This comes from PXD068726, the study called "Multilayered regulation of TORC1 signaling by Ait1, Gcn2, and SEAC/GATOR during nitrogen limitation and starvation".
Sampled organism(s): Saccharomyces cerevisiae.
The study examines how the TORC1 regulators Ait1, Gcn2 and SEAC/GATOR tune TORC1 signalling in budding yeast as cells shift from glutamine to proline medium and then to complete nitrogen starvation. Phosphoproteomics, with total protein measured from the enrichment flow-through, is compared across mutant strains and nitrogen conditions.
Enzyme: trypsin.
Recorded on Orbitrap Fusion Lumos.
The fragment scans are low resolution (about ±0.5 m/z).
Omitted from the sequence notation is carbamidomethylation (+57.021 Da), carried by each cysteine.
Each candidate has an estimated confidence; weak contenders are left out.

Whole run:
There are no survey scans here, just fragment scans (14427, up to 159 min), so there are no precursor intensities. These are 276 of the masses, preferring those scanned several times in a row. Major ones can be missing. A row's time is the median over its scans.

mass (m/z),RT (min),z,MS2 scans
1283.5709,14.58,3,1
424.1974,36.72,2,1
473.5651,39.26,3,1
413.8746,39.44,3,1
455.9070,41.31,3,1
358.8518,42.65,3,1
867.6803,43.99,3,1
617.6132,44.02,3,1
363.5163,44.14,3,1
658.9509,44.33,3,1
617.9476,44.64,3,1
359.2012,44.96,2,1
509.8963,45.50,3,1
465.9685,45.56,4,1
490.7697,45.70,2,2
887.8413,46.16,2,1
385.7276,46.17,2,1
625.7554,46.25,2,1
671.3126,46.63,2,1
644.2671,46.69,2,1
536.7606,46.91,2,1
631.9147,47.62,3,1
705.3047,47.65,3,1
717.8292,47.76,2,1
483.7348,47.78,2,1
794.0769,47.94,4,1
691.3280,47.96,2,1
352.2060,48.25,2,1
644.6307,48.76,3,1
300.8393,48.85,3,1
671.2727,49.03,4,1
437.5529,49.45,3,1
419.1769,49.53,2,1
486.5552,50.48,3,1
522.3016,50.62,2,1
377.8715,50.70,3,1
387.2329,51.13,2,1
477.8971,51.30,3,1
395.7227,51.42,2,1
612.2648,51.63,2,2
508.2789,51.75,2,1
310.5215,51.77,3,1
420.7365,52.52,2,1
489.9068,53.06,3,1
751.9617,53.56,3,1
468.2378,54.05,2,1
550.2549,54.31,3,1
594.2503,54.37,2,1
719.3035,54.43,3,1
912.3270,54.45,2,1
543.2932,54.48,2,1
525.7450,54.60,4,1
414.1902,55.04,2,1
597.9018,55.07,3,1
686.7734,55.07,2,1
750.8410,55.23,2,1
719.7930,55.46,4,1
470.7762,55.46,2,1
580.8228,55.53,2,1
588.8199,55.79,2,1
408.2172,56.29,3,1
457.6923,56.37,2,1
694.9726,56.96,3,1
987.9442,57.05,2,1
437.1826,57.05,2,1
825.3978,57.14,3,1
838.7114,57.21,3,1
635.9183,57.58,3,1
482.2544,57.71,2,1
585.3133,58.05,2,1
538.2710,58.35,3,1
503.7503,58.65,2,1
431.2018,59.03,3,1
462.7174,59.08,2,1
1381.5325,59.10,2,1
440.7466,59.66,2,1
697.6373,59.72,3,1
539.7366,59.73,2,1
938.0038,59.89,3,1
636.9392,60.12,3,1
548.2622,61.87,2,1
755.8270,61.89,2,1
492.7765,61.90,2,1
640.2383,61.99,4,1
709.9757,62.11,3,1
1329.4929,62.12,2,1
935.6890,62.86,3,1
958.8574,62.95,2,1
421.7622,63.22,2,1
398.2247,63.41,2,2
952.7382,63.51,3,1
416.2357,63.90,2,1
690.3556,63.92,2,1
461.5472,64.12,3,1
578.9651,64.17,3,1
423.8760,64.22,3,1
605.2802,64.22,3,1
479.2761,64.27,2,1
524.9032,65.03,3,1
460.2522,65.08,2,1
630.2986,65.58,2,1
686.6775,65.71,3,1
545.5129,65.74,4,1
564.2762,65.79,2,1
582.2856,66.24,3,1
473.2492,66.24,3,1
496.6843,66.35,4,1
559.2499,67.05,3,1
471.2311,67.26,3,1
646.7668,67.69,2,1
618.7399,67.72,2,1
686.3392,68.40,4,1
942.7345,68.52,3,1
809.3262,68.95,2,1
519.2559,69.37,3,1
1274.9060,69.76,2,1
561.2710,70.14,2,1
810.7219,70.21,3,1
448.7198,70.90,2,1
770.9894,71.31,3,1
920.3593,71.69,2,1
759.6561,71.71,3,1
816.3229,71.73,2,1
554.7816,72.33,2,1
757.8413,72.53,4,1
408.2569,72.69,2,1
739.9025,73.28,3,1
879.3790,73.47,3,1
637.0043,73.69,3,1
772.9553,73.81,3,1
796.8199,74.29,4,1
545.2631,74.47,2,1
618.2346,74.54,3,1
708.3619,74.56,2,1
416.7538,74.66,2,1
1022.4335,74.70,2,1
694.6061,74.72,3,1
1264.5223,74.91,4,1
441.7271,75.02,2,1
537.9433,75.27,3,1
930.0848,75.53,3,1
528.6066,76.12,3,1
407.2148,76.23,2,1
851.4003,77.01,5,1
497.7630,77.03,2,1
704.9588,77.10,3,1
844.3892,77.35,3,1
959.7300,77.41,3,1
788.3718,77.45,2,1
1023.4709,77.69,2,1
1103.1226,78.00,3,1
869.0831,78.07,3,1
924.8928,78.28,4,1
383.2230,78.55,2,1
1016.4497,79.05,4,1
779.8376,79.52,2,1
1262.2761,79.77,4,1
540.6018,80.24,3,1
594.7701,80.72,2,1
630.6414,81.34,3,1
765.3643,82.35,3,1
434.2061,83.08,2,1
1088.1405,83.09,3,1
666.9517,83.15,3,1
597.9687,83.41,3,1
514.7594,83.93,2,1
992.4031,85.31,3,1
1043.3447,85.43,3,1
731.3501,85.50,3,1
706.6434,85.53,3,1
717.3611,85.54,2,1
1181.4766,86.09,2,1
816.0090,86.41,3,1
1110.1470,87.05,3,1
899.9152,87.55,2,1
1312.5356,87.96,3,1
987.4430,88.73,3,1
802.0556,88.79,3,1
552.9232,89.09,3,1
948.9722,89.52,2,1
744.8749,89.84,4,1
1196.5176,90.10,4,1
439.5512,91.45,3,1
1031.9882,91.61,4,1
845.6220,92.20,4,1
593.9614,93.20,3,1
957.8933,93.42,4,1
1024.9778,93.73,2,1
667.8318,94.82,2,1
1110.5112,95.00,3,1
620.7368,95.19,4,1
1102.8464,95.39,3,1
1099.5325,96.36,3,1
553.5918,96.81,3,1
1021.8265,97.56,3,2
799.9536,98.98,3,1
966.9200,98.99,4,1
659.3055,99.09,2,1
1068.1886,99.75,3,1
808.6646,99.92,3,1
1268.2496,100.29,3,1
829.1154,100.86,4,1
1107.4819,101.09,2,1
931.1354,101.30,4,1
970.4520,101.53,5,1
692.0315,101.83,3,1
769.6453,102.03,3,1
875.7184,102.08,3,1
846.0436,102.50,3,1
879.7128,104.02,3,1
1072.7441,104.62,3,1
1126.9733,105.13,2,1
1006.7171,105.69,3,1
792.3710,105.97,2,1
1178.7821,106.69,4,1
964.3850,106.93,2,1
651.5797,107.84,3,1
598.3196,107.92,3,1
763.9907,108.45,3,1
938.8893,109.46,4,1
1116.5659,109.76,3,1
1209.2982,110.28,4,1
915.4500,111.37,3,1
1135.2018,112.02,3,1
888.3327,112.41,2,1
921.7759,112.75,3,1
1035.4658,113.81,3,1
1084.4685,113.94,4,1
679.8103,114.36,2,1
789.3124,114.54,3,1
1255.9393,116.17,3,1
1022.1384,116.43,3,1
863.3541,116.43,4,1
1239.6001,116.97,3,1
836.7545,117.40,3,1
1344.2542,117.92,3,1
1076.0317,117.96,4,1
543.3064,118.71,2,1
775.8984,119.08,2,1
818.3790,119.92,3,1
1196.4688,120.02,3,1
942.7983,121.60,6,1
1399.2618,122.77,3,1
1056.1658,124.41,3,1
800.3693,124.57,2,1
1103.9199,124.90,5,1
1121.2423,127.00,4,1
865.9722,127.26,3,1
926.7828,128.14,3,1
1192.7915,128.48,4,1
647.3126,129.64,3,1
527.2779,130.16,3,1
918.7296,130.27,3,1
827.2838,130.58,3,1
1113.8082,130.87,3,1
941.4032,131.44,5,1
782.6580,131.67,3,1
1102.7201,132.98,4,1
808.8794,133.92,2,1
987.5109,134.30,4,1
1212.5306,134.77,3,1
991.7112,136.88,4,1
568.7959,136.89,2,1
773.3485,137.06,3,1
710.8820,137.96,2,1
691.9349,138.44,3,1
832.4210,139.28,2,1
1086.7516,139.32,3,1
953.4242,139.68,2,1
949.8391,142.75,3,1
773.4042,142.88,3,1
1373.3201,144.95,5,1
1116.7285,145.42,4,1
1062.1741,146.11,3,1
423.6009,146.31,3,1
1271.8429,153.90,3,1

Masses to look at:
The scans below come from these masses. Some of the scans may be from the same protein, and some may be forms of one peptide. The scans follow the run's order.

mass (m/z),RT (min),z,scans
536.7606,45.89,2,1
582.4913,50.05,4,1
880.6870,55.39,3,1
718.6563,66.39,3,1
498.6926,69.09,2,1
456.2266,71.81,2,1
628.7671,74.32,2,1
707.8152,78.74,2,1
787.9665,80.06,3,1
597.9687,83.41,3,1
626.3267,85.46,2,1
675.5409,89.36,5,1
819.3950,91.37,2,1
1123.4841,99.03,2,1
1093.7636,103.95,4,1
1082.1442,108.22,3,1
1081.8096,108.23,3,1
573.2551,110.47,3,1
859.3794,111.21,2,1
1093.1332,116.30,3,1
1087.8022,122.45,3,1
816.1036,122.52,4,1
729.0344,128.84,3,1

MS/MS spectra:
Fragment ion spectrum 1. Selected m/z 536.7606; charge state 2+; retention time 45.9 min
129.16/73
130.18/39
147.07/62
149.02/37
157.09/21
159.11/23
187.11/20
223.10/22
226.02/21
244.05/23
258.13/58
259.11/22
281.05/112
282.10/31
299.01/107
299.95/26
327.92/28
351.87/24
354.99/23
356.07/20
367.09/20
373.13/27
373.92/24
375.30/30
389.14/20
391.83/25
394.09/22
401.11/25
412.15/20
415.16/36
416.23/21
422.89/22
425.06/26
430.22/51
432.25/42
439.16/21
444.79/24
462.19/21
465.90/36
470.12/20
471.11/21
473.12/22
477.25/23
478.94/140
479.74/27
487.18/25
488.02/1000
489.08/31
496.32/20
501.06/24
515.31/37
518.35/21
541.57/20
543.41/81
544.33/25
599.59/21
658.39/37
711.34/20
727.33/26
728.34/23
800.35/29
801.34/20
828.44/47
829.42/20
Proposed peptide: RSVSIDST(+79.97)K
P(correct): 85%
Also possible: RSVSIDS(+79.97)TK (15%)
The fragments leave the site open.
Interpreted peaks (top candidate): precursor-H3PO4++ at 488.02 | b5 at 543.41 | y1 at 147.07 | b4 at 430.22 | b8-H3PO4 at 828.44 | y4-H3PO4 at 432.25 | b6 at 658.39 | y3 at 415.16 | b7-H2O at 727.33 | b5 iso1 at 544.33 | b2 at 244.05 | b2-H2O at 226.02 | b4-H2O at 412.15

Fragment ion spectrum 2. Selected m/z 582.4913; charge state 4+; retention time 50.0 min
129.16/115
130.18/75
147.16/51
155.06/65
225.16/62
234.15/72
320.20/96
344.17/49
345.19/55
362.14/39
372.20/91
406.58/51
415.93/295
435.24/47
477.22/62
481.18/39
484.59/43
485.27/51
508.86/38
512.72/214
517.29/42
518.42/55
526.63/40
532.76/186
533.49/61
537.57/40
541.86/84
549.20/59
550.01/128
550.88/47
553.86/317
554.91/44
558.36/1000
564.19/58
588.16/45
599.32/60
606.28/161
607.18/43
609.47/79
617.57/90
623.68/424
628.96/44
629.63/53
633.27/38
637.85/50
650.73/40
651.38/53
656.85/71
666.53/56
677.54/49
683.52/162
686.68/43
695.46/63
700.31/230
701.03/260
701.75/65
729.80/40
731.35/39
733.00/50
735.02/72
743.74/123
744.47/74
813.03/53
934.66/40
Proposed peptide: S(+79.97)IHDESNFERSDSHEDQSK
P(correct): 85%
Also possible: SIHDES(+79.97)NFERSDSHEDQSK (10%)
The fragments leave the site open.
Interpreted peaks (top candidate): precursor-H3PO4++++ at 558.36 | b16-H3PO4+++ at 623.68 | y7++ at 415.93 | b12-H3PO4++ at 700.31 | y5 at 606.28 | b13-H3PO4++ at 743.74 | y1-H2O at 129.16 | b3-H3PO4 at 320.20 | y6++ at 372.20 | b15+++ at 617.57 | y2 at 234.15 | y4 at 477.22 | b5-H3PO4 at 564.19 | y1 at 147.16 | y12++ at 733.00 | y3-H2O at 344.17 | b4-H3PO4 at 435.24 | y5 iso1 at 607.18 | b16-H3PO4++ at 934.66 | y3 at 362.14

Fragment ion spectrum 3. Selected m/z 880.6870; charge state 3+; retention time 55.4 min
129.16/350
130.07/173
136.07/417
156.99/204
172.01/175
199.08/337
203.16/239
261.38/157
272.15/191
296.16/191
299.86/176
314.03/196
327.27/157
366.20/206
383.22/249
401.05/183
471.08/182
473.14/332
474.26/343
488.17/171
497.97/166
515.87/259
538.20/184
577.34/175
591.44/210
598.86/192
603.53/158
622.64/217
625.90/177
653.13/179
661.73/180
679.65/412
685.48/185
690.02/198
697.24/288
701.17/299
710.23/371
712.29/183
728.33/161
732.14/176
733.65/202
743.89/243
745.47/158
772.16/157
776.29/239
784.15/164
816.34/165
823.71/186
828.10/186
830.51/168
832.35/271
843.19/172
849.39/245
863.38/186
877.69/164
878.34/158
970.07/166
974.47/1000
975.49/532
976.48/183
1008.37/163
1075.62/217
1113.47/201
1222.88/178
Proposed peptide: SDSESDEESDESS(+79.97)TTPTDSTPTKK
P(correct): 20%
Also possible: SDSESDEESDES(+79.97)STTPTDSTPTKK (15%); SDS(+79.97)ESDEESDESSTTPTDSTPTKK (15%); SDSESDEES(+79.97)DESSTTPTDSTPTKK (10%)
The fragments leave the site open.
Interpreted peaks (top candidate): y9 at 974.47 | y9 iso1 at 975.49 | y19-H3PO4+++ at 679.65 | y1-H2O at 129.16 | y4 at 473.14 | y16-H3PO4++ at 832.35 | y7 at 776.29 | b2 at 203.16 | y10 at 1075.62 | b3-H2O at 272.15 | y10++ at 538.20 | b4-H2O at 401.05 | b7-H2O at 732.14

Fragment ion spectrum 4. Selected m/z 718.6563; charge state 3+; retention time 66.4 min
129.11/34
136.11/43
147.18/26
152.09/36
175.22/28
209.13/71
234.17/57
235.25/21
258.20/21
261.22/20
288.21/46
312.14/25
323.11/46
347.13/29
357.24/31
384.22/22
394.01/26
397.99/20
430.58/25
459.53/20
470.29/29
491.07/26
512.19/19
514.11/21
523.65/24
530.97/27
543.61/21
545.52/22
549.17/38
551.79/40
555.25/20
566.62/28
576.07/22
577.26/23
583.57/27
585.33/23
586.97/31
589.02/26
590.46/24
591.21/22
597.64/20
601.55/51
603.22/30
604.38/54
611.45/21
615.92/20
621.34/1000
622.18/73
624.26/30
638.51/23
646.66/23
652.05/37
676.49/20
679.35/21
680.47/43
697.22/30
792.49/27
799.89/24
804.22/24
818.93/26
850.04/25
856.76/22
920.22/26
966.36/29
Proposed peptide: not identified

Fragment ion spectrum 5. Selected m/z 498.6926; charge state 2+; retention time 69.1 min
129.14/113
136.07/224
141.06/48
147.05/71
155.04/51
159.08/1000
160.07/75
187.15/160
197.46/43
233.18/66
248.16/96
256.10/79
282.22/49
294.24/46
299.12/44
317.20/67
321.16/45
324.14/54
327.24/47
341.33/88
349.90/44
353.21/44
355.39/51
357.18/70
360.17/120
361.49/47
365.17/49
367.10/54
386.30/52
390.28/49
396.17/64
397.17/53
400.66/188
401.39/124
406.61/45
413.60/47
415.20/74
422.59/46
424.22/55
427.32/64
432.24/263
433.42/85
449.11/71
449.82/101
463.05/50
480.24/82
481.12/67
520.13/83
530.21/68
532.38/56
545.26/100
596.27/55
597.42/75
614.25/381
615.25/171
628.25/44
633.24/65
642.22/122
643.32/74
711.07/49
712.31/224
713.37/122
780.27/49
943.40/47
Proposed peptide: SVS(+79.97)IDS(+79.97)TK
P(correct): 80%
Also possible: SVS(+79.97)IDST(+79.97)K (15%)
The fragments leave the site open.
Interpreted peaks (top candidate): a2 at 159.08 | y4-H3PO4 at 432.24 | y6-H3PO4 at 712.31 | b2 at 187.15 | y6-H3PO4 iso1 at 713.37 | y1-H2O at 129.14 | precursor-H3PO4++ at 449.82 | y5-H3PO4 at 545.26 | y2 at 248.16 | y4-H3PO4 iso1 at 433.42 | b3-H3PO4 at 256.10 | y3 at 415.20 | y1 at 147.05 | y4 at 530.21 | y3-H3PO4 at 317.20

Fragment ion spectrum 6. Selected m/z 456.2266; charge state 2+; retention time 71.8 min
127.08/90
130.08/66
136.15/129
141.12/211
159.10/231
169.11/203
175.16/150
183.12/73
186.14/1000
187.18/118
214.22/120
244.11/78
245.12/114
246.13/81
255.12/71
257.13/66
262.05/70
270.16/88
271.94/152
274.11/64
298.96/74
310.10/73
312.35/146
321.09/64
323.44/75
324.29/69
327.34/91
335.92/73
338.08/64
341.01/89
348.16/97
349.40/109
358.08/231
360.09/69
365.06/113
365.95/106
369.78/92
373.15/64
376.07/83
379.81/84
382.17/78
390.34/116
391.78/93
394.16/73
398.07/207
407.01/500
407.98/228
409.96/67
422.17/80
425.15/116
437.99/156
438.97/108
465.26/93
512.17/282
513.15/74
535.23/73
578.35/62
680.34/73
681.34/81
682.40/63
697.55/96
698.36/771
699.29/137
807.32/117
Proposed peptide: unknown

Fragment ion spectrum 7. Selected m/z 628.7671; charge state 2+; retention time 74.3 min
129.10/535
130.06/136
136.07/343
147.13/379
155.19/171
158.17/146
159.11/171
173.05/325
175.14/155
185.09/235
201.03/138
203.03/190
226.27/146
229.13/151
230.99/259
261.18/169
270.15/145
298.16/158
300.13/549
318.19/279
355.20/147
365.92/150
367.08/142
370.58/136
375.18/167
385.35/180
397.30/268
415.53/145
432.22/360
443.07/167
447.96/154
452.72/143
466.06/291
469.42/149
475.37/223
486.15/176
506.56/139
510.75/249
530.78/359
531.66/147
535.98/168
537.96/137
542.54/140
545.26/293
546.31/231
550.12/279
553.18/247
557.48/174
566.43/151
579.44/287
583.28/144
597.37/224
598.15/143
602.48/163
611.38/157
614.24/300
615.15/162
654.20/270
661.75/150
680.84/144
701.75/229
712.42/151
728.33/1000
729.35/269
Proposed peptide: DDSINS(+79.97)LGNNK
P(correct): 95%
Interpreted peaks: y7-H3PO4 at 728.33 | b3-H2O at 300.13 | y1-H2O at 129.10 | y1 at 147.13 | y4 at 432.22 | b6-H3PO4 or y6-H3PO4 at 614.24 | b5 or y5 at 545.26 | b3 at 318.19 | y7-H3PO4 iso1 at 729.35 | b2 at 230.99 | a2 at 203.03 | y2 at 261.18 | y3 at 375.18

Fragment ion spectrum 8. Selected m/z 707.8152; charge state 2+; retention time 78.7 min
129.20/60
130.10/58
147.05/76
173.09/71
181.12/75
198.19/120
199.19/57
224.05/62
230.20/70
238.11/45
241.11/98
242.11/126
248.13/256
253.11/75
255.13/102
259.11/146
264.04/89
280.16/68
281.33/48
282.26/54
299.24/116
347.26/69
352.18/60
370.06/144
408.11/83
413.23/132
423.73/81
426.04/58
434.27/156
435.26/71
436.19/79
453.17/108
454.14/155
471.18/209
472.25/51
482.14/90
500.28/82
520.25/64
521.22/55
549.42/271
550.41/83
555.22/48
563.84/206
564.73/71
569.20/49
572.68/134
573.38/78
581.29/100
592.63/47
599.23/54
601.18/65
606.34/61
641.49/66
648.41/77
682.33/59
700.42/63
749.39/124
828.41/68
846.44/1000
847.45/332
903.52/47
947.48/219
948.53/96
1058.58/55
Proposed peptide: DGS(+79.97)QTPTVDSVTK
P(correct): 99%
Interpreted peaks: y8 at 846.44 | y8 iso1 at 847.45 | y5 at 549.42 | y2 at 248.13 | y9 at 947.48 | b5-H3PO4 at 471.18 | y4 at 434.27 | b4-H3PO4 at 370.06 | b3-H3PO4 at 242.11 | y7 at 749.39 | y9 iso1 at 948.53 | y5 iso1 at 550.41 | y8++ at 423.73 | y6 at 648.41 | y1 at 147.05 | b2 at 173.09 | y2-H2O at 230.20 | y3 at 347.26 | y8-H2O at 828.41 | y10-NH3 at 1058.58 | b5-H3PO4 iso1 at 472.25 | b5 at 569.20

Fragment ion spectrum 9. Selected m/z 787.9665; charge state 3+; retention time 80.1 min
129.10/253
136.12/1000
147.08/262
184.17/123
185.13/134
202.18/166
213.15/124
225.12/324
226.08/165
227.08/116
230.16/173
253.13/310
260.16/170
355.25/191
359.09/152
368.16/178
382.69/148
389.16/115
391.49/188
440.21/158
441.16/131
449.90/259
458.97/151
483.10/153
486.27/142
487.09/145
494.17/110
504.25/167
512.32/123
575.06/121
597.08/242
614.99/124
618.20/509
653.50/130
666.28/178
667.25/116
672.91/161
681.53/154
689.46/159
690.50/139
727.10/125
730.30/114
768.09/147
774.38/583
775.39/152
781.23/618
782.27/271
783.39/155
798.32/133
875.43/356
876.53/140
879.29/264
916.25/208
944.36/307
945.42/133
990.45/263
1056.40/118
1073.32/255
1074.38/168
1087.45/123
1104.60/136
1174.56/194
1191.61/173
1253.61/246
Proposed peptide: DHDDNS(+79.97)DYESNDTGVNDELK
P(correct): 95%
Interpreted peaks: imm(Y) at 136.12 | b7-H3PO4 at 781.23 | y7 at 774.38 | y5 at 618.20 | y8 at 875.43 | a2 at 225.12 | b2 at 253.13 | b8-H3PO4 at 944.36 | b7 at 879.29 | y9 at 990.45 | y1 at 147.08 | b9-H3PO4 at 1073.32 | y1-H2O at 129.10 | b5 at 597.08 | y11-NH3 at 1174.56 | b6-H3PO4 at 666.28 | b3 at 368.16 | y11 at 1191.61 | y2 at 260.16 | b9-H3PO4 iso1 at 1074.38 | y4 at 504.25 | b7++ at 440.21 | b4 at 483.10 | y7 iso1 at 775.39 | b6++ at 382.69 | y4-H2O at 486.27 | y8 iso1 at 876.53 | y10 at 1104.60 | b8-H3PO4 iso1 at 945.42 | y10-NH3 at 1087.45 | y3 at 389.16

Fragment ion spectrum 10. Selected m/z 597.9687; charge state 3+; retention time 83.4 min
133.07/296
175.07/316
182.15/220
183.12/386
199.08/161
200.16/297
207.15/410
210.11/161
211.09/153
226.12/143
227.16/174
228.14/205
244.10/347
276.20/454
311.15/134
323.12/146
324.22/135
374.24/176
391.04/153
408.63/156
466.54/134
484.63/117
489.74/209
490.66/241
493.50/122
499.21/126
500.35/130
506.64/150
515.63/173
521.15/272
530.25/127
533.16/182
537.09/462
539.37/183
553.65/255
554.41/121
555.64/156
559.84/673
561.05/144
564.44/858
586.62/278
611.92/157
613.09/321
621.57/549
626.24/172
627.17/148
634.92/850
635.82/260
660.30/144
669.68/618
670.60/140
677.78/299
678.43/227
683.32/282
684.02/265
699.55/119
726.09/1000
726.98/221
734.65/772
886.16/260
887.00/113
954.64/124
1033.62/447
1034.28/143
Proposed peptide: DQLS(+79.97)PVTTTNNLPRR
P(correct): 90%
Interpreted peaks: y13-H3PO4++ at 726.09 | y11++ at 634.92 | y14+++ at 559.84 | y12-H3PO4++ at 669.68 | y9++ at 537.09 | b2 at 244.10 | y1 at 175.07 | y10++ at 586.62 | b2-NH3 at 227.16 | b2-H2O at 226.12

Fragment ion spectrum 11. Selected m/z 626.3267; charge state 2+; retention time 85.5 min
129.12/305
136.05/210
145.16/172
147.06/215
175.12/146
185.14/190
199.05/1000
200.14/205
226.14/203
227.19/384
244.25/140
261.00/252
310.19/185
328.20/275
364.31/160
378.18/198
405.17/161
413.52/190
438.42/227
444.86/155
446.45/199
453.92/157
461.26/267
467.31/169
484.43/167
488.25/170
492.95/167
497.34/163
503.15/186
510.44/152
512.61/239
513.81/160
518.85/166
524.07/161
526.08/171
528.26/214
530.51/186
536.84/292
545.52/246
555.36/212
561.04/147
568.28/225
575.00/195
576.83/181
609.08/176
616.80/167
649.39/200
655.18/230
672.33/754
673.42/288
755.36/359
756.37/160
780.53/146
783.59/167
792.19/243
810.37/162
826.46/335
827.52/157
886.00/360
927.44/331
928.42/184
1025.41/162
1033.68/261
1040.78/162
Proposed peptide: LLTAT(+79.97)PNSINK
P(correct): 99%
Interpreted peaks: a2 at 199.05 | y6 at 672.33 | b2 at 227.19 | y7-H3PO4 at 755.36 | y8-H3PO4 at 826.46 | y9-H3PO4 at 927.44 | y1-H2O at 129.12 | y6 iso1 at 673.42 | b3 at 328.20 | y4 at 461.26 | y2 at 261.00 | y1 at 147.06 | b3-H2O at 310.19 | y9-H3PO4 iso1 at 928.42 | y9 at 1025.41 | y7-H3PO4 iso1 at 756.37 | y8-H3PO4 iso1 at 827.52

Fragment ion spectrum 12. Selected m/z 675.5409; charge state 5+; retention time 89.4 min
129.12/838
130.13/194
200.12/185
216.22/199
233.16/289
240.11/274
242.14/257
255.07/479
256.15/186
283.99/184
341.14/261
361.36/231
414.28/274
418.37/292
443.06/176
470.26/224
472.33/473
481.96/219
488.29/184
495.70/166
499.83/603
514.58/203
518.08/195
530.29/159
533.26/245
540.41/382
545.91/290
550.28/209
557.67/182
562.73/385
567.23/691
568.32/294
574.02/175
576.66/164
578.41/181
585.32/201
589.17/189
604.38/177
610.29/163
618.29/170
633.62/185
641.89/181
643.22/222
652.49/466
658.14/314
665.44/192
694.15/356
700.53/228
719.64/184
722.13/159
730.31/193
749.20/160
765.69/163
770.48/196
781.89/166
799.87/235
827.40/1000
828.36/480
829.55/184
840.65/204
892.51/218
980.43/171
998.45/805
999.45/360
Proposed peptide: QQTFPHNLT(+79.97)NLSRENLSTLGSKPYPGHTR
P(correct): 30%
Also possible: QQTFPHNLTNLS(+79.97)RENLSTLGSKPYPGHTR (25%); QQTFPHNLTNLSRENLS(+79.97)TLGSKPYPGHTR (15%); QQTFPHNLTNLSRENLST(+79.97)LGSKPYPGHTR (5%)
The fragments leave the site open.
Interpreted peaks (top candidate): y7 at 827.40 | y5 at 567.23 | y7 iso1 at 828.36 | y5 iso1 at 568.32 | b2-NH3 at 240.11 | y7++ at 414.28 | b3-NH3 at 341.14 | y4 at 470.26 | b5-NH3 at 585.32 | y6 at 730.31 | b4-NH3 at 488.29

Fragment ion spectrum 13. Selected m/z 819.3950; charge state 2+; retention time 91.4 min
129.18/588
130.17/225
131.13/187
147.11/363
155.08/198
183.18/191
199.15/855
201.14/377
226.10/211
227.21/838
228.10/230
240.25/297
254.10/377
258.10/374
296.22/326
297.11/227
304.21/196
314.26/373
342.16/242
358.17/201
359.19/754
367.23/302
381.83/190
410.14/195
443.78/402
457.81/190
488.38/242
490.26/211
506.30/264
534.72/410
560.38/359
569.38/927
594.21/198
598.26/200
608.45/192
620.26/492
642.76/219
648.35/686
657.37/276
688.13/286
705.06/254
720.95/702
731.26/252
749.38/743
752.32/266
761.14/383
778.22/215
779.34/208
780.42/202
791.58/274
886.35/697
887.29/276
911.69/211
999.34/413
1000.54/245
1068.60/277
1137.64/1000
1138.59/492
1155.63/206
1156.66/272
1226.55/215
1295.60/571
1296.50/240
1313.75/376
Proposed peptide: ILSASS(+79.97)IHENFPSR
P(correct): 85%
Also possible: ILSAS(+79.97)SIHENFPSR (15%)
The fragments leave the site open.
Interpreted peaks (top candidate): a2 at 199.15 | b2 at 227.21 | y3 at 359.19 | y6 at 749.38 | y7 at 886.35 | y5 at 620.26 | y8 at 999.34 | y9-H3PO4++ at 534.72 | y7++ at 443.78 | y12-H3PO4 at 1313.75 | b3 at 314.26 | b3-H2O at 296.22 | b4-H2O at 367.23 | y9-H3PO4 at 1068.60 | y12-H3PO4++ at 657.37 | y7 iso1 at 887.29 | b7 at 752.32 | y4 at 506.30 | y6-H2O at 731.26 | y3-NH3 at 342.16 | y11-H3PO4 at 1226.55 | y10-H3PO4 at 1155.63

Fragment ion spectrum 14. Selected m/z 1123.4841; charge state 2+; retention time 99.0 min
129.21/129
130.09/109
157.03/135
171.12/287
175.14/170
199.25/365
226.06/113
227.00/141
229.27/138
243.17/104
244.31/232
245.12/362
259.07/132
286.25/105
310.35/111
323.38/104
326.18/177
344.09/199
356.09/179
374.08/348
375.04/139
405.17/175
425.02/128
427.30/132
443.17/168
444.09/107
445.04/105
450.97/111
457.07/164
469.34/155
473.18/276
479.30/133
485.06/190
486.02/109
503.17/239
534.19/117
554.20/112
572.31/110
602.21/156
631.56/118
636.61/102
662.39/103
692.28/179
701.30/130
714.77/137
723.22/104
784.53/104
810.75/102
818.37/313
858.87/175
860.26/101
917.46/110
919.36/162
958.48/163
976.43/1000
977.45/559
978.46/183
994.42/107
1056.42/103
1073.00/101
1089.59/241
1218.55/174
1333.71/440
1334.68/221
Proposed peptide: VVEDEEIDEIGTGS(+79.97)GTETER at M+1
P(correct): 85%
Also possible: VVEDEEIDEIGT(+79.97)GSGTETER at M+1 (5%); VVEDEEIDEIGTGSGT(+79.97)ETER at M+1 (5%)
The fragments leave the site open.
Interpreted peaks (top candidate): y10-H3PO4 at 976.43 | y10-H3PO4 iso1 at 977.45 | y13-H3PO4 at 1333.71 | b2 at 199.25 | y8-H3PO4 at 818.37 | a2 at 171.12 | y13-H3PO4 iso1 at 1334.68 | y6 at 692.28 | y3 at 405.17 | y12-H3PO4 at 1218.55 | y1 at 175.14 | b4 at 443.17 | y9-H3PO4 at 919.36 | y1-H2O at 157.03 | b6 at 701.30 | y4 at 534.19 | b5-H2O at 554.20 | b5 at 572.31

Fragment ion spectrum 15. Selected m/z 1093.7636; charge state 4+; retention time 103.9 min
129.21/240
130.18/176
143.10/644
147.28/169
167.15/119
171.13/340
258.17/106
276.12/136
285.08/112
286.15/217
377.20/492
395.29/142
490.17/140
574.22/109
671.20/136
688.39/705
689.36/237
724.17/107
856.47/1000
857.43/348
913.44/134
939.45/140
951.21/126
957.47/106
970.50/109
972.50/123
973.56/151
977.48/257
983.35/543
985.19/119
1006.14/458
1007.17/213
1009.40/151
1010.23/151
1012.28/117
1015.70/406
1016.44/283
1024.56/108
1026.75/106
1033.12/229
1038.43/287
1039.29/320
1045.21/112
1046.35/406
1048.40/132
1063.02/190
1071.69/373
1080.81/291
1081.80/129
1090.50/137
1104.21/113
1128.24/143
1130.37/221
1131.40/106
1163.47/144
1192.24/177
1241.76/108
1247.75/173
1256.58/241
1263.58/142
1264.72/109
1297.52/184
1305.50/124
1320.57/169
Proposed peptide: AVDSSNNASNTVPS(+79.97)PIKQEEGLNSTVAEREET(+79.97)PAPTITEK at M+1
P(correct): 25%
Also possible: AVDSSNNASNTVPS(+79.97)PIKQEEGLNST(+79.97)VAEREETPAPTITEK at M+1 (15%); AVDSSNNASNTVPS(+79.97)PIKQEEGLNS(+79.97)TVAEREETPAPTITEK at M+1 (10%); AVDSSNNAS(+79.97)NTVPSPIKQEEGLNSTVAEREET(+79.97)PAPTITEK at M+1 (10%)
The fragments leave the site open.
Interpreted peaks (top candidate): y8 at 856.47 | y6 at 688.39 | a2 at 143.10 | y26+++ at 983.35 | y3 at 377.20 | y8 iso1 at 857.43 | b2 at 171.13 | y6 iso1 at 689.36 | b3 at 286.15 | y20-H3PO4++ at 1063.02 | y22-H3PO4++ at 1192.24 | y4 at 490.17 | y9-H3PO4 at 939.45 | y2 at 276.12 | y24+++ at 913.44 | y23++ at 1305.50 | b6 at 574.22 | a3 or y2-H2O at 258.17

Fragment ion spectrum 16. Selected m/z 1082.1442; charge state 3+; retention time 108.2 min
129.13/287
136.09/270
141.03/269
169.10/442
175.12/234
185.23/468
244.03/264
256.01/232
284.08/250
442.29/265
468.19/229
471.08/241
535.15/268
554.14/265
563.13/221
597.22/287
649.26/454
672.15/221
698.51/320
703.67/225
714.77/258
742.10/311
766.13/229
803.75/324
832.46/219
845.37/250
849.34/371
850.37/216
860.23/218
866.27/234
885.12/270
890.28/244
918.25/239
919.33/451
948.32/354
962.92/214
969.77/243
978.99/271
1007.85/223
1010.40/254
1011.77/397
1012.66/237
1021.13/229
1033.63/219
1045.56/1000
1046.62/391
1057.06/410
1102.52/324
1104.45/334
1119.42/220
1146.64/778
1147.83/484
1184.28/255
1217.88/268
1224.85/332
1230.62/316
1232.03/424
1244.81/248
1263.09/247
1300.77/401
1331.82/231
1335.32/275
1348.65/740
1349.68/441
Proposed peptide: LVPADSDEEEYETS(+79.97)HISDTPVSLSSANDR at M+1
P(correct): 35%
Also possible: LVPADSDEEEYET(+79.97)SHISDTPVSLSSANDR at M+1 (20%); LVPADS(+79.97)DEEEYETSHISDTPVSLSSANDR at M+1 (20%); LVPADSDEEEY(+79.97)ETSHISDTPVSLSSANDR at M+1 (5%)
The fragments leave the site open.
Interpreted peaks (top candidate): y10 at 1045.56 | y11 at 1146.64 | y13 at 1348.65 | y11 iso1 at 1147.83 | a2 at 185.23 | y6 at 649.26 | y13 iso1 at 1349.68 | y10 iso1 at 1046.62 | y8 at 849.34 | y9 or b16++ at 948.32 | y22-H3PO4++ at 1224.85 | b7 at 698.51 | b11-H2O at 1230.62 | y26+++ at 978.99 | imm(Y) at 136.09 | y17-H3PO4++ at 885.12 | y1 at 175.12 | y8-NH3 at 832.46 | y8 iso1 at 850.37

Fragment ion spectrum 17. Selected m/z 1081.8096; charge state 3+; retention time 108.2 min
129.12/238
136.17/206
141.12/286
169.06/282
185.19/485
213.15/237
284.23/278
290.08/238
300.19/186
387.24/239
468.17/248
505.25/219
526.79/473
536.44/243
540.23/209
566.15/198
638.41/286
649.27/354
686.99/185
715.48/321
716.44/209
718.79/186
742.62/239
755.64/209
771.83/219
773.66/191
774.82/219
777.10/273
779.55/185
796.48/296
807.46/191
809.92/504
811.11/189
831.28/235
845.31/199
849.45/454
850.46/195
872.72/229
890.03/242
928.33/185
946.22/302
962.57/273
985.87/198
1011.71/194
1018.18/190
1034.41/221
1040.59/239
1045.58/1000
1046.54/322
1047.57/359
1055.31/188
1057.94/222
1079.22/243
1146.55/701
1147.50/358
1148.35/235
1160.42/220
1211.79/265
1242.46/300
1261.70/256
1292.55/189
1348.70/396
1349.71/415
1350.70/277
Proposed peptide: LVPADSDEEEYETS(+79.97)HISDTPVSLSSANDR
P(correct): 40%
Also possible: LVPADSDEEEYET(+79.97)SHISDTPVSLSSANDR (20%); LVPADS(+79.97)DEEEYETSHISDTPVSLSSANDR (15%); LVPADSDEEEY(+79.97)ETSHISDTPVSLSSANDR (15%)
The fragments leave the site open.
Interpreted peaks (top candidate): y10 at 1045.58 | y11 at 1146.55 | a2 at 185.19 | y8 at 849.45 | y13 at 1348.70 | y11 iso1 at 1147.50 | y6 at 649.27 | y10 iso1 at 1046.54 | y12 at 1261.70 | y3-NH3 at 387.24 | b18-H2O++ at 1040.59 | y2 at 290.08 | b2 at 213.15 | b14-H3PO4++ at 774.82 | imm(Y) at 136.17 | y8 iso1 at 850.46 | b24-H3PO4++ at 1292.55

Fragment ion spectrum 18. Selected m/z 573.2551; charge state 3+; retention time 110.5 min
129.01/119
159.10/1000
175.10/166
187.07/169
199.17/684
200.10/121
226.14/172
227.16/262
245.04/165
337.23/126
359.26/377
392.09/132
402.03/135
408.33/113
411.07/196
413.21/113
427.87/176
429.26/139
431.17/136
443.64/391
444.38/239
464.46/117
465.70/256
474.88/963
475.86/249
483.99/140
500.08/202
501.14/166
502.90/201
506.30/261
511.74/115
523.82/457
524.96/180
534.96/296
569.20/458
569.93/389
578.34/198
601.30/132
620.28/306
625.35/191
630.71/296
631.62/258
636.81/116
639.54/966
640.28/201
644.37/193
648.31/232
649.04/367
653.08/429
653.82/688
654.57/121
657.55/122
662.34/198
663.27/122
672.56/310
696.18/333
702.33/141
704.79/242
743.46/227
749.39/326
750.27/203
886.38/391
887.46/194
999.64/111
Proposed peptide: ILS(+79.97)ASS(+79.97)IHENFPSR
P(correct): 45%
Also possible: ILS(+79.97)AS(+79.97)SIHENFPSR (30%); ILSAS(+79.97)S(+79.97)IHENFPSR (25%)
The fragments leave the site open.
Interpreted peaks (top candidate): a2 at 199.17 | y7++ at 443.64 | y7 at 886.38 | y3 at 359.26 | y6 at 749.39 | y5 at 620.28 | y9-H3PO4++ at 534.96 | b2 at 227.16 | y4 at 506.30 | y6 iso1 at 750.27 | y10-H3PO4++ at 578.34 | y7 iso1 at 887.46 | y1 at 175.10 | y8 at 999.64

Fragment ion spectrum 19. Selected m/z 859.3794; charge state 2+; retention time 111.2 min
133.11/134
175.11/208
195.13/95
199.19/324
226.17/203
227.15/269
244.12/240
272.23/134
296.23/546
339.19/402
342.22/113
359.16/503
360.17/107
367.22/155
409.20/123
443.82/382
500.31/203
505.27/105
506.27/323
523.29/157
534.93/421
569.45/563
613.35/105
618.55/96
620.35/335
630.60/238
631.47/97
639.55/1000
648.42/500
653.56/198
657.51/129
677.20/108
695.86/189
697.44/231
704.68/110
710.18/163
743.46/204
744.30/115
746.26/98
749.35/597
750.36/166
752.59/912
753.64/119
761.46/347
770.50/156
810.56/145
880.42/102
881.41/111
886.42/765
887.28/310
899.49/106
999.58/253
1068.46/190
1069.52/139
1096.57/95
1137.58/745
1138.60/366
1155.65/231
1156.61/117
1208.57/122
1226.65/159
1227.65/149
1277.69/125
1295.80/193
Compared with scan 13, the neutral mass is about 79.97 Da heavier. Shared peaks include scan 13's b2, y3, y4, y5, y6, y7, y7++ and y8.
Proposed peptide: ILS(+79.97)ASS(+79.97)IHENFPSR
P(correct): 75%
Also possible: ILS(+79.97)AS(+79.97)SIHENFPSR (25%)
The fragments leave the site open.
Interpreted peaks (top candidate): y7 at 886.42 | y6 at 749.35 | b3-H3PO4 at 296.23 | y3 at 359.16 | y9-H3PO4++ at 534.93 | y7++ at 443.82 | y5 at 620.35 | a2 at 199.19 | y4 at 506.27 | y7 iso1 at 887.28 | b2 at 227.15 | y8 at 999.58 | y2-H2O at 244.12 | y10-H3PO4 at 1155.65 | y12-H3PO4++ at 697.44 | y1 at 175.11 | y8++ at 500.31 | y9-H3PO4 at 1068.46 | y6 iso1 at 750.36 | y11-H3PO4 at 1226.65 | b4-H3PO4 at 367.22 | y11-H3PO4 iso1 at 1227.65 | precursor-H3PO4++ at 810.56 | y9-H3PO4 iso1 at 1069.52 | y10-H3PO4 iso1 at 1156.61 | y3-NH3 at 342.22 | y3 iso1 at 360.17 | y12++ at 746.26

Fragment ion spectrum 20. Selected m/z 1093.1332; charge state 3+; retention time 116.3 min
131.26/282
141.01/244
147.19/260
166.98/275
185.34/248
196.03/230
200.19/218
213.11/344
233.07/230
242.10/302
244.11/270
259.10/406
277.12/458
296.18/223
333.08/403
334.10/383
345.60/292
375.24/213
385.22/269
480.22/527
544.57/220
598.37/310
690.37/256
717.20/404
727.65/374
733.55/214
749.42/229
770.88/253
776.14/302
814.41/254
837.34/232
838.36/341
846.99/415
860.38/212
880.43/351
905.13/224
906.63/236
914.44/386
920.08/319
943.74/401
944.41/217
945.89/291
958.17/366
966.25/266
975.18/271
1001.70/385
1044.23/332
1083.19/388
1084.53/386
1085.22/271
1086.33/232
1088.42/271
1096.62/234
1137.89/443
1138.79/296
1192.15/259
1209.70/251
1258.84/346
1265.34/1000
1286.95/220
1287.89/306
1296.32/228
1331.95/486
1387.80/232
Proposed peptide: EM(+15.99)LQANAMGLRDEEAPS(+79.97)ENEEDELFGEK
P(correct): 90%
Interpreted peaks: y4 at 480.22 | b2 at 277.12 | b2-H2O or y2-NH3 at 259.10 | y3 at 333.08 | b15++ at 838.36 | y22++ at 1287.89 | y3++ at 166.98 | y17-H3PO4++ at 975.18 | y8 or y16++ at 966.25 | y1 at 147.19 | y10 at 1209.70 | y7 or y14++ at 837.34 | y23-H3PO4++ at 1296.32 | b8 at 905.13 | b9-H2O at 944.41

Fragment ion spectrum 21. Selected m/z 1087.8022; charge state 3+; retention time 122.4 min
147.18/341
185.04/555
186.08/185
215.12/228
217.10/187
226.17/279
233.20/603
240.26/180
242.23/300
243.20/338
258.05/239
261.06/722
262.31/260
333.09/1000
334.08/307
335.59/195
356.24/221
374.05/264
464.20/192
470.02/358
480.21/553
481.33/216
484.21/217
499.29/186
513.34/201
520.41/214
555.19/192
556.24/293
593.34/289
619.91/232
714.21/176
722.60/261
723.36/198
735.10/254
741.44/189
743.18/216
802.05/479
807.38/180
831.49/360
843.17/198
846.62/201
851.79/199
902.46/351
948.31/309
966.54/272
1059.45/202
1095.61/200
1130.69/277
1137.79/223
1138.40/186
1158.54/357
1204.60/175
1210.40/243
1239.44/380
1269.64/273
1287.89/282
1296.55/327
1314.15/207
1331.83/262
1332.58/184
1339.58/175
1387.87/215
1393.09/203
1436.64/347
Compared with scan 20, this peptide measures about 15.99 Da lighter. Shared peaks include scan 20's y1, y3, y4 and y22++. Shifted by that mass: that scan's b2 to 261.06.
Proposed peptide: EMLQANAMGLRDEEAPS(+79.97)ENEEDELFGEK
P(correct): 99%
Interpreted peaks: y3 at 333.09 | b2 at 261.06 | a2 at 233.20 | y4 at 480.21 | y13++ at 802.05 | y19++ at 1158.54 | y1 at 147.18 | y23-H3PO4++ at 1296.55 | b5-NH3 at 556.24 | y5 at 593.34 | y22++ at 1287.89 | y16++ or y8 at 966.54 | b3 at 374.05 | y24-H3PO4++ at 1331.83 | y18+++ at 735.10 | y2-H2O at 258.05 | b3-H2O at 356.24 | b4-H2O at 484.21 | y4 iso1 at 481.33 | b10 at 1059.45 | y9 at 1095.61 | b5-H2O at 555.19

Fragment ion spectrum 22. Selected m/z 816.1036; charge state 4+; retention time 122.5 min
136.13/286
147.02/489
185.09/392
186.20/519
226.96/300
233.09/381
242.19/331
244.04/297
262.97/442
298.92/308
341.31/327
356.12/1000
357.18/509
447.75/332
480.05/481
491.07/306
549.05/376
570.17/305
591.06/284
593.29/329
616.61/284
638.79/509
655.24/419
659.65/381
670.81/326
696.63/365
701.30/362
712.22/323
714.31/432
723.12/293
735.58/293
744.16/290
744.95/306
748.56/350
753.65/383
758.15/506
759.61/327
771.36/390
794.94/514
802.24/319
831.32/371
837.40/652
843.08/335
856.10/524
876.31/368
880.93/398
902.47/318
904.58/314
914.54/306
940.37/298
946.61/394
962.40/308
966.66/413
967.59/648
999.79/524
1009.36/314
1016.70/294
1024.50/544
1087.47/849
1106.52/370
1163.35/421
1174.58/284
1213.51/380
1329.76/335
Same neutral mass as scan 21, in a different charge state and at about the same time. Shared peaks include scan 21's y1, y4 and y5.
Proposed peptide: EMLQANAMGLRDEEAPS(+79.97)ENEEDELFGEK
P(correct): 90%
Interpreted peaks: y7 or y14++ at 837.40 | b14++ at 794.94 | b7 at 758.15 | y1 at 147.02 | y4 at 480.05 | y16++ or y8 at 966.66 | a2 at 233.09 | y5 at 593.29 | b17++ at 962.40 | b2-NH3 at 244.04

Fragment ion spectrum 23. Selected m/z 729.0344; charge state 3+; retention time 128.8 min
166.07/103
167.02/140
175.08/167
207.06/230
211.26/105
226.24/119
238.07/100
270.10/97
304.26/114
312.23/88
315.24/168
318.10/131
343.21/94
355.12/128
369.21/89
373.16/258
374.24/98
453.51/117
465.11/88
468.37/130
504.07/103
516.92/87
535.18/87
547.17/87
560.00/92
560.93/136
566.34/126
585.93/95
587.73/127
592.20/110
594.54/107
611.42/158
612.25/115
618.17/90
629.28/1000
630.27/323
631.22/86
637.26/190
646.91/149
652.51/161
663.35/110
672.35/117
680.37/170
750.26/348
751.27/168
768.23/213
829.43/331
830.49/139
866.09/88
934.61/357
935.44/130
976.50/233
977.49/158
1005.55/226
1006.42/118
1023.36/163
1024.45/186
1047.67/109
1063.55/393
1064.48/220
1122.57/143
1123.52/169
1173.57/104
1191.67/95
Proposed peptide: RFS(+79.97)PSLPSAVSFTVPEVER
P(correct): 95%
Also possible: RFSPS(+79.97)LPSAVSFTVPEVER (5%)
The fragments leave the site open.
Interpreted peaks (top candidate): y5 at 629.28 | y9 at 1063.55 | b6-H2O at 750.26 | y7 at 829.43 | y5 iso1 at 630.27 | b3-H3PO4 at 373.16 | y8 at 976.50 | y9 iso1 at 1064.48 | b6 at 768.23 | b5-H2O at 637.26 | b13-H3PO4++ at 680.37 | y5++ at 315.24 | y1 at 175.08 | b9 at 1023.36 | y8 iso1 at 977.49 | b10 at 1122.57 | y7 iso1 at 830.49 | y2 or b2 at 304.26

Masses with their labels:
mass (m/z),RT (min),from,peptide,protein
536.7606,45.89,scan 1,RSVSIDST(+79.97)K (site uncertain),NSG2
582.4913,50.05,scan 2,S(+79.97)IHDESNFERSDSHEDQSK (site uncertain),CAB3
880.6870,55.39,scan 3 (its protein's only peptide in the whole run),SDSESDEESDESS(+79.97)TTPTDSTPTKK (only a guess),"LAC1, if the peptide is right (rests on one peptide)"
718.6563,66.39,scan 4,unassigned,-
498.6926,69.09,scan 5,SVS(+79.97)IDS(+79.97)TK (site uncertain),NSG2
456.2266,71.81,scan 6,unassigned,-
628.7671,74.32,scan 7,DDSINS(+79.97)LGNNK,FLC3
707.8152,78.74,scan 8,DGS(+79.97)QTPTVDSVTK,TFG1
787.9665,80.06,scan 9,DHDDNS(+79.97)DYESNDTGVNDELK,FLC3
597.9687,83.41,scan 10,DQLS(+79.97)PVTTTNNLPRR,DNF2
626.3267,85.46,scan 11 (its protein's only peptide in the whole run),LLTAT(+79.97)PNSINK,POP1 (rests on one peptide)
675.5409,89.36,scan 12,QQTFPHNLT(+79.97)NLSRENLSTLGSKPYPGHTR (only a guess),"FLC3, if the peptide is right"
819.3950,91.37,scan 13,ILSASS(+79.97)IHENFPSR (site uncertain),NSG2
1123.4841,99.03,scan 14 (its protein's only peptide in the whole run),VVEDEEIDEIGTGS(+79.97)GTETER at M+1 (site uncertain),RAD7 (rests on one peptide)
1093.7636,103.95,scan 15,AVDSSNNASNTVPS(+79.97)PIKQEEGLNSTVAEREET(+79.97)PAPTITEK at M+1 (only a guess),"TFG1, if the peptide is right"
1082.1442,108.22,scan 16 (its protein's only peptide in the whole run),LVPADSDEEEYETS(+79.97)HISDTPVSLSSANDR at M+1 (site uncertain),RAD7 (rests on one peptide)
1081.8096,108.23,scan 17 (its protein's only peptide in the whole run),LVPADSDEEEYETS(+79.97)HISDTPVSLSSANDR (site uncertain),RAD7 (rests on one peptide)
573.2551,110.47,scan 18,ILS(+79.97)ASS(+79.97)IHENFPSR (site uncertain),NSG2
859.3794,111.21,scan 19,ILS(+79.97)ASS(+79.97)IHENFPSR (site uncertain),NSG2
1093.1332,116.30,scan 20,EM(+15.99)LQANAMGLRDEEAPS(+79.97)ENEEDELFGEK,TFG1
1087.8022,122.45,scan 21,EMLQANAMGLRDEEAPS(+79.97)ENEEDELFGEK,TFG1
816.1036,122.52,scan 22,EMLQANAMGLRDEEAPS(+79.97)ENEEDELFGEK,TFG1
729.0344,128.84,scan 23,RFS(+79.97)PSLPSAVSFTVPEVER (site uncertain),CAB3

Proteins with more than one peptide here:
- Scans 1, 5, 13, 18 and 19: 3 peptides of Protein NSG2 (NSG2, P53898). These scans cover residues 46-54 and 88-101 of its 299 residues.
- Scans 2 and 23: 2 peptides of Coenzyme A biosynthesis protein 3 (CAB3, P36076). These scans cover residues 42-60 and 114-132 of its 571 residues.
- Scans 7 and 9: 2 peptides of Putative flavin carrier protein 3 (FLC3, P53121). These scans cover residues 630-649 and 777-787 of its 802 residues. Scan 12 may belong here too.
- Scans 8, 20, 21 and 22: 2 peptides of Transcription initiation factor IIF subunit alpha (TFG1, P41895). These scans cover residues 196-208 and 499-526 of its 735 residues. Scan 15 may belong here too.
- Scans 14, 16 and 17: 2 peptides of DNA repair protein RAD7 (RAD7, P06779). These scans cover residues 72-91 and 102-130 of its 565 residues.